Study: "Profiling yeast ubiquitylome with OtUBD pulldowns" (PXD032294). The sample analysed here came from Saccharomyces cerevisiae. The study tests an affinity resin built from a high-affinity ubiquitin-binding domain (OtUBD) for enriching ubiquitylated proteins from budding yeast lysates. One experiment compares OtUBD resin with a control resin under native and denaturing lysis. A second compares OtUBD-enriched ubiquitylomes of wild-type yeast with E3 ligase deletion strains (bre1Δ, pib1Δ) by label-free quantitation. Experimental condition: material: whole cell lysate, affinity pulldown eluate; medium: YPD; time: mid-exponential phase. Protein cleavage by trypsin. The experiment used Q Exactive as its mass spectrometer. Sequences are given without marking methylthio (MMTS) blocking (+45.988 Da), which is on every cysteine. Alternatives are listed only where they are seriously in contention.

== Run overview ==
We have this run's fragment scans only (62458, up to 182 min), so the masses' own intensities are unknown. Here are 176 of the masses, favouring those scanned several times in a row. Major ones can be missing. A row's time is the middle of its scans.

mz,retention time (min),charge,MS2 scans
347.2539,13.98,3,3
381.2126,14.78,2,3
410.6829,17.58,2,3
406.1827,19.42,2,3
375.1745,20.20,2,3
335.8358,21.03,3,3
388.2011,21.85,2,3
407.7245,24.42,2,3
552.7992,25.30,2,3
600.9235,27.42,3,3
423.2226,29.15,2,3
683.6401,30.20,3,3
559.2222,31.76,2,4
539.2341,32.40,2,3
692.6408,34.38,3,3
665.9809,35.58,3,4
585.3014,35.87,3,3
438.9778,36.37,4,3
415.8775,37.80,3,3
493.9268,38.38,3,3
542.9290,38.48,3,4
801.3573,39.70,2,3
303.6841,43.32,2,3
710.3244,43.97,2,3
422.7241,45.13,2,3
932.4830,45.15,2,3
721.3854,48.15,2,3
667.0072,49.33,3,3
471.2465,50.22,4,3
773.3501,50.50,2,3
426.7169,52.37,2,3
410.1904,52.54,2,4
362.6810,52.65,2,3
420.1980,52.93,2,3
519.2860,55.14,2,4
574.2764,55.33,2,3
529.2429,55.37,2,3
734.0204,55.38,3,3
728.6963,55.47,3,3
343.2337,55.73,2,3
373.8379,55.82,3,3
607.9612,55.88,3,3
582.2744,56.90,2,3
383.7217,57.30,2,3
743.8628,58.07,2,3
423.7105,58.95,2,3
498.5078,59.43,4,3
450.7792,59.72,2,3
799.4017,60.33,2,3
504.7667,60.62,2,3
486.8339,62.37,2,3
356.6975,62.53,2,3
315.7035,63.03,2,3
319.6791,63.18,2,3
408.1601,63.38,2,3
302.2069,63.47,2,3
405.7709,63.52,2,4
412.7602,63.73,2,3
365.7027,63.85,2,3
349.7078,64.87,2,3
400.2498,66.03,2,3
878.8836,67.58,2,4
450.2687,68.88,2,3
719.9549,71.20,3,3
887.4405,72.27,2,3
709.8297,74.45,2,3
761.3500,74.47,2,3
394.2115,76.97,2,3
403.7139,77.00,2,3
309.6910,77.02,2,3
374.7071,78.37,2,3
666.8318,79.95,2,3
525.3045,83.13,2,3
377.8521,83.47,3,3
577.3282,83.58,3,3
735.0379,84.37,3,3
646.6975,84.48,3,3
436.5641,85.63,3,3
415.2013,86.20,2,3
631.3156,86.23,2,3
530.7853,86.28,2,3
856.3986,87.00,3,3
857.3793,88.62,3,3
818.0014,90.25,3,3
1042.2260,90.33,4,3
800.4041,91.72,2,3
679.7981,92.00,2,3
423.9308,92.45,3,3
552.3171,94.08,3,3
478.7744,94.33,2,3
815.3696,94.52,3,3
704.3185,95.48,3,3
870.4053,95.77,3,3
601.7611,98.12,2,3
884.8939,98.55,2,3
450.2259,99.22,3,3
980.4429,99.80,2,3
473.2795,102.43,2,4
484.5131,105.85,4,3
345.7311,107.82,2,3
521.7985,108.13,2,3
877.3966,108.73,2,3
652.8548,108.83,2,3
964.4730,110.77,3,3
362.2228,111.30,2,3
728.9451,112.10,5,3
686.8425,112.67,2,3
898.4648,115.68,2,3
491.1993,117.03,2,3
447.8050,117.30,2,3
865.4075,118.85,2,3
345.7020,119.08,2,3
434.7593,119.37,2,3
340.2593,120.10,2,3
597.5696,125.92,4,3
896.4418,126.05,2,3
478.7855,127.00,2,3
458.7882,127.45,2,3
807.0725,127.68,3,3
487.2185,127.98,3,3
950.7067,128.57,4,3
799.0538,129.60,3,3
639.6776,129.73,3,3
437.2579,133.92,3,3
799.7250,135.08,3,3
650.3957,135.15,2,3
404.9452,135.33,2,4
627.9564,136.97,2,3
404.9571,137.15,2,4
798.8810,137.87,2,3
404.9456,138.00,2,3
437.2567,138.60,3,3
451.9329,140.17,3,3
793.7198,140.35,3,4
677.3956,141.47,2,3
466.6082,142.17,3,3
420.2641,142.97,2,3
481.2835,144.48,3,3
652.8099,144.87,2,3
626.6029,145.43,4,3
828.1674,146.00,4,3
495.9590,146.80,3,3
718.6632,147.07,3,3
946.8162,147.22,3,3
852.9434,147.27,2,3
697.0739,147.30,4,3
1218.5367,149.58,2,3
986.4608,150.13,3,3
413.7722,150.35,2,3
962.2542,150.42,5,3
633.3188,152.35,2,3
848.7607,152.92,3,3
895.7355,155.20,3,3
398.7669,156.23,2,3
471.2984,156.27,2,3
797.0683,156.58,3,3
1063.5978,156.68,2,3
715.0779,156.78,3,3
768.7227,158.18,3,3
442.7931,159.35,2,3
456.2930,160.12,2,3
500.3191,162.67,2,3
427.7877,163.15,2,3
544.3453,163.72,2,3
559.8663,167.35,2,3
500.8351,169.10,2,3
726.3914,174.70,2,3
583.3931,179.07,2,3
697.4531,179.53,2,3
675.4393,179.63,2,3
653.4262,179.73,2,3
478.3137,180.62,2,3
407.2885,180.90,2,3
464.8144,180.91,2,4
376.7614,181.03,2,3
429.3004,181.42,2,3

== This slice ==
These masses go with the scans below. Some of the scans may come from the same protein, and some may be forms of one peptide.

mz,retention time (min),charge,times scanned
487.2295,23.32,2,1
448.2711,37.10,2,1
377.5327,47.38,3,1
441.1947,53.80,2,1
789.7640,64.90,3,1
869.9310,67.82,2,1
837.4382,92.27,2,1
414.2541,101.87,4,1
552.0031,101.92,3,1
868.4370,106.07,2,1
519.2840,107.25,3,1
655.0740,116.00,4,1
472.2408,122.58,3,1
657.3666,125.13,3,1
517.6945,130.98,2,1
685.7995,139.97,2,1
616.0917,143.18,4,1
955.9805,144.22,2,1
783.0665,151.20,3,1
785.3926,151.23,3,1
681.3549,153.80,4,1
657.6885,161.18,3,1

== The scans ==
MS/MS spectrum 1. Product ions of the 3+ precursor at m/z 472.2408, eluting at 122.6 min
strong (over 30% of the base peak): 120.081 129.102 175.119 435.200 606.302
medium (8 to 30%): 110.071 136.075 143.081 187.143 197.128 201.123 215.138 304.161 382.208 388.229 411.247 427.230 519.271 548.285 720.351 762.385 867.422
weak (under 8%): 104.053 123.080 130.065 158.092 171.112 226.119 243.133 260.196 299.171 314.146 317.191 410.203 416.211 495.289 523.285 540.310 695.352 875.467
Shortlist:
- FKEISDFLMER: 0.99
Assigned peaks:
- y1 +R, 175.119
- y2 +E, 304.161
- y3 +M, 435.200
- y4 +L, 548.285
- y5 +F, 695.352
- b6, 720.351
- b7 +F, 867.422
- y1-NH3, 158.092
- int. IS, 201.123
- int. EI-CO, 215.138
- int. EI, 243.133
- immonium M, 104.053
- immonium F, 120.081

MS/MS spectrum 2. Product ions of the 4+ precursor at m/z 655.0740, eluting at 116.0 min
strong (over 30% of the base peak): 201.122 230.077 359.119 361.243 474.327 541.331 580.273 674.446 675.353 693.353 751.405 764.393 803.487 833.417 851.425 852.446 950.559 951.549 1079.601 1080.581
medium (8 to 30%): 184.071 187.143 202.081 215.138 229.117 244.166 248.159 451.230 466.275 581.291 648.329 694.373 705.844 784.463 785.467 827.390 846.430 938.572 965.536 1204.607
Shortlist:
- ALHEELASLDQDNTDLTGLDKYR: 0.99
Assigned peaks:
- y3 +KYR, 466.275
- y6 +GLD, 751.405
- y7 +T, 852.446
- y8 +L, 965.536
- y9 +D, 1080.581
- y11²⁺ +NT, 648.329
- y12²⁺ +D, 705.844
- y14²⁺ +DQ, 827.390
- b4, 451.230
- b5 +E, 580.273
- b6 +L, 693.353
- b7 +A, 764.393
- b8 +S, 851.425
- b6-H2O, 675.353
- b8-H2O, 833.417
- int. DQD, 359.119

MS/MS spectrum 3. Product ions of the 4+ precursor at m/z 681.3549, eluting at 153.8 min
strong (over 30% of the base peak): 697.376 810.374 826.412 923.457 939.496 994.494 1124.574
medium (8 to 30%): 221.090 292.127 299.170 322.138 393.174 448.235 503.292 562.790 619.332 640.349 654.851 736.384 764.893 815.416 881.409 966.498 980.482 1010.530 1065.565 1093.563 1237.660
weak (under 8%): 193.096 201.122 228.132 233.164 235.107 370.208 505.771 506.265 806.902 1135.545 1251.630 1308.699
Shortlist:
- LFDRYDIAVTGYALNALEGHSQLR: 0.99
Assigned peaks:
- y4, 503.292
- y5 +H, 640.349
- y6 +G, 697.376
- y7 +E, 826.412
- y8 +L, 939.496
- y9 +A, 1010.530
- y9²⁺, 505.771
- y10 +N, 1124.574
- y10²⁺, 562.790
- y11 +L, 1237.660
- y11²⁺, 619.332
- y12 +A, 1308.699
- y12²⁺, 654.851
- y13²⁺ +Y, 736.384
- y14²⁺ +G, 764.893
- y15²⁺ +T, 815.416
- b6, 810.374
- b7 +I, 923.457
- b8 +A, 994.494
- b9 +V, 1093.563
- b11 +TG, 1251.630
- y15-NH3²⁺, 806.902
- a2, 233.164
- a8, 966.498
- a9, 1065.565
- int. GY-CO, 193.096
- int. VT, 201.122
- int. GY, 221.090
- int. LN, 228.132
- int. YA, 235.107
- int. GYA, 292.127
- int. ALN, 299.170
- int. TGY, 322.138
- int. ALNA, 370.208
- int. TGYA, 393.174

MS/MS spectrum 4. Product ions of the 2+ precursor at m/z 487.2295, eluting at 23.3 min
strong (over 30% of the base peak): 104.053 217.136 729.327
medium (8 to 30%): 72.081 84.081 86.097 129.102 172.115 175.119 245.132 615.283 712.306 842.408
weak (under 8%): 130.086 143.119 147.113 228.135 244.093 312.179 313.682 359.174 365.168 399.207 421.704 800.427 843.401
Shortlist:
- MLNESSHR: 0.99
Assigned peaks:
- y1 +R, 175.119
- y2 +H, 312.179
- y3 +S, 399.207
- y5 +ES, 615.283
- y6 +N, 729.327
- y6²⁺, 365.168
- y7 +L, 842.408
- y7²⁺, 421.704
- b2 +ML, 245.132
- b3 +N, 359.174
- y6-NH3, 712.306
- a2, 217.136
- int. LN, 228.135
- int. NE, 244.093
- immonium L/I, 86.097
- immonium M, 104.053

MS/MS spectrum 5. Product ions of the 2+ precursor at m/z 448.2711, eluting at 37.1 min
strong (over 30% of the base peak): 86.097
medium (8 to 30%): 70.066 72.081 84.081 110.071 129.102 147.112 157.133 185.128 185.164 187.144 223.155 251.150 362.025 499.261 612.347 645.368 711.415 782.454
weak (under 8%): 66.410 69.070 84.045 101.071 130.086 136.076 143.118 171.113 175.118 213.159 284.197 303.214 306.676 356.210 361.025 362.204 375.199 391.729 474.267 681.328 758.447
Shortlist:
- IAVLHGGTK: 0.99
Assigned peaks:
- y1 +K, 147.112
- y4 +GGT, 362.204
- y5 +H, 499.261
- y6 +L, 612.347
- y6²⁺, 306.676
- y7 +V, 711.415
- y7²⁺, 356.210
- y8 +A, 782.454
- y8²⁺, 391.729
- b2 +IA, 185.128
- b3 +V, 284.197
- y1-H2O, 129.102
- y1-NH3, 130.086
- a2, 157.133
- int. AV-CO, 143.118
- int. AV, 171.113
- int. VL-CO, 185.164
- int. VL, 213.159
- int. LH-CO, 223.155
- int. LH, 251.150
- immonium V, 72.081
- immonium K-NH3, 84.081
- immonium L/I, 86.097
- immonium H, 110.071

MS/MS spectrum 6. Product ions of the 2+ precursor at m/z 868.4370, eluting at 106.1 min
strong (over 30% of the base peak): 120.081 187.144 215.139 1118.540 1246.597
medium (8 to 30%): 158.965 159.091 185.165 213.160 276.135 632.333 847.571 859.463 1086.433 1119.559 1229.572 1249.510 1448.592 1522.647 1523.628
Shortlist:
- TLFQQGSDNISEQLR: 0.90
Assigned peaks:
- y5, 632.333
- y7 +NI, 859.463
- y10 +GSD, 1118.540
- y11 +Q, 1246.597
- b2 +TL, 215.139
- y11-NH3, 1229.572
- a2, 187.144
- int. FQ, 276.135
- immonium F, 120.081

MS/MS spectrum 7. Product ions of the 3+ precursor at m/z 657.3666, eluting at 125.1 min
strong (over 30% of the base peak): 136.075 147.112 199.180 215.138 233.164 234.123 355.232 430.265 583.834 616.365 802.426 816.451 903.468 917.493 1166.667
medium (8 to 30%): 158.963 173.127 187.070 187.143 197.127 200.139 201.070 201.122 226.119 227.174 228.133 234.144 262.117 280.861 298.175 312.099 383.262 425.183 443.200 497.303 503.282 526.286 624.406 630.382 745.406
Shortlist:
- ILQVGIINSETGEIEQVK: 0.99
Assigned peaks:
- y1 +K, 147.112
- y4 +EQV, 503.282
- y5 +I, 616.365
- y6 +E, 745.406
- y7 +G, 802.426
- y8 +T, 903.468
- b2 +IL, 227.174
- b3 +Q, 355.232
- b6 +VGI, 624.406
- a2, 199.180
- int. VGII, 383.262

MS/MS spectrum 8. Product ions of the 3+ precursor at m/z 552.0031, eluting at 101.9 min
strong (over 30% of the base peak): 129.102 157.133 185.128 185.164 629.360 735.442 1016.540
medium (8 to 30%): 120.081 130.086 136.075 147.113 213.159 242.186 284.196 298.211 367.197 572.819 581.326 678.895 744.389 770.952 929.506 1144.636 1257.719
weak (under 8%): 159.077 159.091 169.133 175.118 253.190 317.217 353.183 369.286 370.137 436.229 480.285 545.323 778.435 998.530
Shortlist:
- LALVIKSGKYTLGYK: 0.99
Assigned peaks:
- y1 +K, 147.113
- y3 +GY, 367.197
- y4 +L, 480.285
- y5 +T, 581.326
- y6 +Y, 744.389
- y8 +GK, 929.506
- y9 +S, 1016.540
- y10 +K, 1144.636
- y10²⁺, 572.819
- y11 +I, 1257.719
- y11²⁺, 629.360
- y12²⁺ +V, 678.895
- y13²⁺ +L, 735.442
- y14²⁺ +A, 770.952
- b2 +LA, 185.128
- b3 +L, 298.211
- y1-H2O, 129.102
- y1-NH3, 130.086
- y9-H2O, 998.530
- a2, 157.133
- int. LV-CO, 185.164
- int. LV, 213.159
- int. IK, 242.186
- int. ALV, 284.196
- immonium Y, 136.075

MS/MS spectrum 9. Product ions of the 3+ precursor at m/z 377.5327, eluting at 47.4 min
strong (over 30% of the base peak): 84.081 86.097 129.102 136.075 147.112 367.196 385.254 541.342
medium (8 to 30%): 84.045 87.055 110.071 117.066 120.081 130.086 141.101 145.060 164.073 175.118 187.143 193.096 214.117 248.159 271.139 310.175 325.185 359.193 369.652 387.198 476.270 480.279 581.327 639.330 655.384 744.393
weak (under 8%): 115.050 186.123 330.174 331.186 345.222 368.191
Relative to scan 8, the neutral mass is about 523.41 Da lighter. Shared peaks include that scan's y1, y3, y4, y5 and y6.
Shortlist:
- SGK(gg)YTLGYK: 0.90
Assigned peaks:
- y1 +K, 147.112
- y2 +Y, 310.175
- y3 +G, 367.196
- y4 +L, 480.279
- y5 +T, 581.327
- y6 +Y, 744.393
- b2 +SG, 145.060
- b3 +K(gg), 387.198
- y1-H2O, 129.102
- y1-NH3, 130.086
- a2, 117.066
- immonium K-NH3, 84.081
- immonium L/I, 86.097
- immonium Y, 136.075

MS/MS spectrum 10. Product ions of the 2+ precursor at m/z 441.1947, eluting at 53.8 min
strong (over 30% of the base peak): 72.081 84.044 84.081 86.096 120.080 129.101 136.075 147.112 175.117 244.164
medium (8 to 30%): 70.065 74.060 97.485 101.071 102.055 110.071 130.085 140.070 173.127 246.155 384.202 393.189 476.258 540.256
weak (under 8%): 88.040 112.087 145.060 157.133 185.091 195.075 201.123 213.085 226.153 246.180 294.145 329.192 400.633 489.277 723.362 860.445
Shortlist:
- (pyro)-QTEFM(ox)AR: 0.99
Assigned peaks:
- y1 +R, 175.117
- y2 +A, 246.155
- y3 +M(ox), 393.189
- y4 +F, 540.256
- b2 +(pyro)-QT, 213.085
- y3-CH4SO, 329.192
- y4-CH4SO, 476.258
- b2-H2O, 195.075
- a1, 84.044
- a2, 185.091
- immonium T, 74.060
- immonium Q, 101.071
- immonium E, 102.055
- immonium R-NH3, 112.087
- immonium F, 120.080

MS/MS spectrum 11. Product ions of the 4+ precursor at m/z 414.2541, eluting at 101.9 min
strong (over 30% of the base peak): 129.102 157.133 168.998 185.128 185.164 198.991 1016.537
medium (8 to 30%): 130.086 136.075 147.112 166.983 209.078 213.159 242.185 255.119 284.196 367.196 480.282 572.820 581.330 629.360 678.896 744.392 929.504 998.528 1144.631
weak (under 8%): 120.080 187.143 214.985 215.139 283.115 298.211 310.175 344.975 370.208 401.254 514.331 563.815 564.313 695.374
The same neutral mass as scan 8, in a different charge state and at about the same time. Recurring here: scan 8's y5, y6, y8, y9, y10, y10²⁺, y11²⁺ and y12²⁺.
Shortlist:
- LALVIKSGKYTLGYK: 0.99
Assigned peaks:
- y1 +K, 147.112
- y2 +Y, 310.175
- y3 +G, 367.196
- y4 +L, 480.282
- y5 +T, 581.330
- y6 +Y, 744.392
- y8 +GK, 929.504
- y9 +S, 1016.537
- y10 +K, 1144.631
- y10²⁺, 572.820
- y11²⁺ +I, 629.360
- y12²⁺ +V, 678.896
- b2 +LA, 185.128
- b3 +L, 298.211
- y1-H2O, 129.102
- y1-NH3, 130.086
- y9-H2O, 998.528
- y10-H2O²⁺, 563.815
- a2, 157.133
- int. LV-CO, 185.164
- int. TL-CO, 187.143
- int. LV, 213.159
- int. TL, 215.139
- int. IK, 242.185
- int. ALV, 284.196
- immonium Y, 136.075
- y10-H2O²⁺ 13C, 564.313

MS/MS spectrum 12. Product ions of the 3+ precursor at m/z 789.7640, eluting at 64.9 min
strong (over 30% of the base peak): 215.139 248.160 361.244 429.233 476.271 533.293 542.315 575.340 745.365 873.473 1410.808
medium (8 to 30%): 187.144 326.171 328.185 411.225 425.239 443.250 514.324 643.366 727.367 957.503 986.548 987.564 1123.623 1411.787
Shortlist:
- KAVEEANSKPVEVIKPN(deam)GLSEK: 0.90
Assigned peaks:
- y4, 476.271
- y5 +G, 533.293
- y7 +PN(deam), 745.365
- y8 +K, 873.473
- y9 +I, 986.548
- y13, 1410.808
- b9, 957.503
- y7-H2O, 727.367
- b4-NH3, 411.225
- int. PVE, 326.171
- int. VEV, 328.185
- int. PVEV, 425.239

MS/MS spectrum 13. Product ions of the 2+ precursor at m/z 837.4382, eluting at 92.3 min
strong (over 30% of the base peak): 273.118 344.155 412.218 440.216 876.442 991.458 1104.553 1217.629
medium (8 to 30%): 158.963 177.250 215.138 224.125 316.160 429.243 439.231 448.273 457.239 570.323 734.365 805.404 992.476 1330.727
Shortlist:
- TGNAILIDAAGNDTTVK: 0.99
Assigned peaks:
- y4, 448.273
- y7 +GND, 734.365
- y8 +A, 805.404
- y9 +A, 876.442
- y10 +D, 991.458
- y11 +I, 1104.553
- y12 +L, 1217.629
- y13 +I, 1330.727
- b3 +TGN, 273.118
- b4 +A, 344.155
- b5 +I, 457.239
- b6 +L, 570.323
- b5-H2O, 439.231
- b5-NH3, 440.216
- a4, 316.160
- a5, 429.243

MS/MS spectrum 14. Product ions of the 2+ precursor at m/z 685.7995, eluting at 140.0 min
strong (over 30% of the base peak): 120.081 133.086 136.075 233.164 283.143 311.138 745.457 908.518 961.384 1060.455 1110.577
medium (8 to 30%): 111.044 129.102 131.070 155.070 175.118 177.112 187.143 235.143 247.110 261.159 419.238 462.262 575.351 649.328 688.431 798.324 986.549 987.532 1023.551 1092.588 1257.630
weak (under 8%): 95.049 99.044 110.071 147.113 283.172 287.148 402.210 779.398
Shortlist:
- FYVYCTEPFR: 0.99
Assigned peaks:
- y1 +R, 175.118
- y3 +PF, 419.238
- y5 +TE, 649.328
- y6 +C, 798.324
- y7 +Y, 961.384
- y8 +V, 1060.455
- b2 +FY, 311.138
- y3-NH3, 402.210
- a2, 283.143
- immonium F, 120.081
- immonium Y, 136.075
Looks chimeric with: IFSDYGLLSLSR, 2+, precursor 685.87. Ions: b2 261.159, y4 462.262, y5 575.351, y6 688.431, y7 745.457, y8 908.518, y10 1110.577

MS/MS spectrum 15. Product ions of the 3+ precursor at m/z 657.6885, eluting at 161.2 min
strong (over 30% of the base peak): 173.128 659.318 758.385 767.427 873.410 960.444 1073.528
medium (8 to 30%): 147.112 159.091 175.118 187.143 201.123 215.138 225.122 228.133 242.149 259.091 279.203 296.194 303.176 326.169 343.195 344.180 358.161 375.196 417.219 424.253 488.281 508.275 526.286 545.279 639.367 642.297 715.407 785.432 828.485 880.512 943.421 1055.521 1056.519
Shortlist:
- LQTVLETLLSDVNQNQR: 0.99
Assigned peaks:
- y1 +R, 175.118
- y2 +Q, 303.176
- y3 +N, 417.219
- y4 +Q, 545.279
- y5 +N, 659.318
- y6 +V, 758.385
- y7 +D, 873.410
- y8 +S, 960.444
- y9 +L, 1073.528
- b2 +LQ, 242.149
- b3 +T, 343.195
- b7, 785.432
- y5-NH3, 642.297
- y8-NH3, 943.421
- y9-H2O, 1055.521
- b2-NH3, 225.122
- b3-NH3, 326.169
- b4-H2O, 424.253
- b7-H2O, 767.427
- b8-H2O, 880.512
- int. TV-CO, 173.128
- int. TL-CO, 187.143
- int. TV, 201.123
- int. TL, 215.138
- int. LET, 344.180
- y9-H2O 13C, 1056.519

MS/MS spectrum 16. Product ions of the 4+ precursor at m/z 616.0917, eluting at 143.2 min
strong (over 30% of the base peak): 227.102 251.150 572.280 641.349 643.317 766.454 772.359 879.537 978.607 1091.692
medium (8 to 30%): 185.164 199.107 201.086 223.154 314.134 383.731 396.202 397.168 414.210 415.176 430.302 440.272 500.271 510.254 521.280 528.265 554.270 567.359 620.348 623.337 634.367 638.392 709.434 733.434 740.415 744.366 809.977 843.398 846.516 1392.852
Shortlist:
- HLYSAAEAPESTILVIGAAHALVK: 0.99
Assigned peaks:
- y4, 430.302
- y5 +H, 567.359
- y6 +A, 638.392
- y7 +A, 709.434
- y8 +G, 766.454
- y8²⁺, 383.731
- y9 +I, 879.537
- y9²⁺, 440.272
- y10 +V, 978.607
- y11 +L, 1091.692
- y14 +STI, 1392.852
- y16²⁺ +PE, 809.977
- b2 +HL, 251.150
- b3 +Y, 414.210
- b5 +SA, 572.280
- b6 +A, 643.317
- b7 +E, 772.359
- b8 +A, 843.398
- b3-H2O, 396.202
- b5-H2O, 554.270
- a2, 223.154
- a7, 744.366
- int. PE-CO, 199.107
- int. AE, 201.086
- int. PE, 227.102
- int. PES, 314.134
- int. PESTI, 528.265
- int. PESTIL, 641.349

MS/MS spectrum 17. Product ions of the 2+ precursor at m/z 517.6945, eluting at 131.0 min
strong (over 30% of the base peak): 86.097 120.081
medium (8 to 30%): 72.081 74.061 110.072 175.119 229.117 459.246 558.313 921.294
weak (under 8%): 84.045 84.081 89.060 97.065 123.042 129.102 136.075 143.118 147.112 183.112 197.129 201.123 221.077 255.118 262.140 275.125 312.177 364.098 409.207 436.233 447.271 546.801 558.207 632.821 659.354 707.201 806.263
Shortlist:
- IDVCCFDK: 0.99
Assigned peaks:
- y1 +K, 147.112
- y2 +D, 262.140
- y3 +F, 409.207
- y4 +C, 558.207
- y5 +C, 707.201
- y6 +V, 806.263
- y7 +D, 921.294
- b2 +ID, 229.117
- y1-H2O, 129.102
- a2, 201.123
- int. DVC, 364.098
- immonium V, 72.081
- immonium K-NH3, 84.081
- immonium L/I, 86.097
- immonium F, 120.081

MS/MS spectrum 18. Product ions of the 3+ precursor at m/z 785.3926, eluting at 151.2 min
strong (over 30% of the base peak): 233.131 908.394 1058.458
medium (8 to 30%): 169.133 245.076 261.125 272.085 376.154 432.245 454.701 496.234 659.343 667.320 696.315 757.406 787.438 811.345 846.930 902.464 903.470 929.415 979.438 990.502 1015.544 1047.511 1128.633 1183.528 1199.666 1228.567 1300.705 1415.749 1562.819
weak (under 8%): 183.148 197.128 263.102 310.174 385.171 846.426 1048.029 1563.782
Shortlist:
- M(ox)IDSSLEFDTALIDKAENLGR: 0.99
Assigned peaks:
- y6, 659.343
- y7 +K, 787.438
- y8 +D, 902.464
- y9 +I, 1015.544
- y10 +L, 1128.633
- y11 +A, 1199.666
- y12 +T, 1300.705
- y13 +D, 1415.749
- y14 +F, 1562.819
- y15²⁺ +E, 846.426
- y19²⁺, 1047.511
- b2 +M(ox)I, 261.125
- b3 +D, 376.154
- b2-CH4SO, 197.128
- a2, 233.131
- y8 13C, 903.470

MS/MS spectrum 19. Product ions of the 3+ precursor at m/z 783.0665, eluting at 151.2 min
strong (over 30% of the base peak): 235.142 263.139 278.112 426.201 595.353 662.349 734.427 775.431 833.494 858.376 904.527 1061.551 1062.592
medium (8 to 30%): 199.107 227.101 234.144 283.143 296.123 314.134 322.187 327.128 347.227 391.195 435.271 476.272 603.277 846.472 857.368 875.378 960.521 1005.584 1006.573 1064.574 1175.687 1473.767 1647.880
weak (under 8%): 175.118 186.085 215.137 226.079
Shortlist:
- VYYFQGGNNELGTAVGK(gg)LFR: 0.90
Assigned peaks:
- y1 +R, 175.118
- y2 +F, 322.187
- y3 +L, 435.271
- y5 +GK(gg), 734.427
- y6 +V, 833.494
- y7 +A, 904.527
- y8 +T, 1005.584
- y9 +G, 1062.592
- y10 +L, 1175.687
- b2 +VY, 263.139
- b3 +Y, 426.201
- a2, 235.142
- int. QG, 186.085

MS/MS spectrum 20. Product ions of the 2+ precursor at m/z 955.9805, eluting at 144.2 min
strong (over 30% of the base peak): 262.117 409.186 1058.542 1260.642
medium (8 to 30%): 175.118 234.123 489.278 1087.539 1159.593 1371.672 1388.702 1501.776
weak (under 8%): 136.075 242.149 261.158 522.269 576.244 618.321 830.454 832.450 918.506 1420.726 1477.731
Shortlist: no reliable match

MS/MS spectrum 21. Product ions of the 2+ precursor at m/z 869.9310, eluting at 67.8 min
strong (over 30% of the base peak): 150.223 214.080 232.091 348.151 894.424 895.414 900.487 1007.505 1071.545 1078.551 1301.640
Shortlist:
- SSGLSQTAINEDNKFK: 0.90
Assigned peaks:
- y7, 894.424
- y8 +I, 1007.505
- y9 +A, 1078.551
- b3 +SSG, 232.091
- b3-H2O, 214.080

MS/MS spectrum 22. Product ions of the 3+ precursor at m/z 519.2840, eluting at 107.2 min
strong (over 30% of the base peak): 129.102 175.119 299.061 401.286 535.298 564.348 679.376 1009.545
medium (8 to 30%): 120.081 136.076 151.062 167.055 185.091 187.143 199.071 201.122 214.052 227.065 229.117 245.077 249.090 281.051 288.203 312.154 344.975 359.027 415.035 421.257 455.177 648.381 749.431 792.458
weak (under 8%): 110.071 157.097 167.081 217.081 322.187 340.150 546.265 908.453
Shortlist:
- TM(ox)GIKPYTINVFR: 0.99
Assigned peaks:
- y1 +R, 175.119
- y2 +F, 322.187
- y3 +V, 421.257
- y4 +N, 535.298
- y5 +I, 648.381
- y6 +T, 749.431
- y8 +PY, 1009.545
- b2 +TM(ox), 249.090
- b8, 908.453
- b2-CH4SO, 185.091
- immonium F, 120.081
- immonium Y, 136.076

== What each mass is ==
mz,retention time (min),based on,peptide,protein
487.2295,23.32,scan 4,MLNESSHR,SPF1
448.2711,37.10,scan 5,IAVLHGGTK,SPF1
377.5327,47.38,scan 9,SGK(gg)YTLGYK,RPL30
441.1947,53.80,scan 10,(pyro)-QTEFM(ox)AR,SPF1
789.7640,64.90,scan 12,KAVEEANSKPVEVIKPN(deam)GLSEK,SPF1
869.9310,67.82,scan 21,SSGLSQTAINEDNKFK,VTC5
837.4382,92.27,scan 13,TGNAILIDAAGNDTTVK,ORC1
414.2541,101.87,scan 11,LALVIKSGKYTLGYK,RPL30
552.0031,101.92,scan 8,LALVIKSGKYTLGYK,RPL30
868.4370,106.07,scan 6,TLFQQGSDNISEQLR,ORC1
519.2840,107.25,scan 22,TM(ox)GIKPYTINVFR,SPF1
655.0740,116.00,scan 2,ALHEELASLDQDNTDLTGLDKYR,PDS5
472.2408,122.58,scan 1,FKEISDFLMER,RSC30 (or a close relative)
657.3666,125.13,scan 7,ILQVGIINSETGEIEQVK,PSD1
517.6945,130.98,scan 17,IDVCCFDK,SPF1
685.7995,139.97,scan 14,FYVYCTEPFR,SPF1
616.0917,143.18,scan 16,HLYSAAEAPESTILVIGAAHALVK,SPF1
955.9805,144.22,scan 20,unknown,-
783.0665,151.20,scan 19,VYYFQGGNNELGTAVGK(gg)LFR,RPL30
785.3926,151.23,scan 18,M(ox)IDSSLEFDTALIDKAENLGR,VTC5
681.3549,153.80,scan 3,LFDRYDIAVTGYALNALEGHSQLR,SPF1
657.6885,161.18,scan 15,LQTVLETLLSDVNQNQR,SMC3

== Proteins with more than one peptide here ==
- Scans 3, 4, 5, 10, 12, 14, 16, 17 and 22: 9 peptides of Endoplasmic reticulum transmembrane helix translocase (SPF1, P39986). These scans cover residues 248-260, 336-344, 465-474, 481-488, 514-537, 685-692, 757-780, 860-866 and 908-929 of its 1215 residues.
- Scans 6 and 13: 2 peptides of Origin recognition complex subunit 1 (ORC1, P54784). These scans cover residues 654-670 and 848-862 of its 914 residues.
- Scans 8, 9, 11 and 19: 3 peptides of Large ribosomal subunit protein eL30 (RPL30, P14120). These scans cover residues 14-28 and 67-86 of its 105 residues.
- Scans 18 and 21: 2 peptides of Vacuole transporter chaperone complex subunit 5 (VTC5, P38966). These scans cover residues 253-273 and 509-524 of its 869 residues.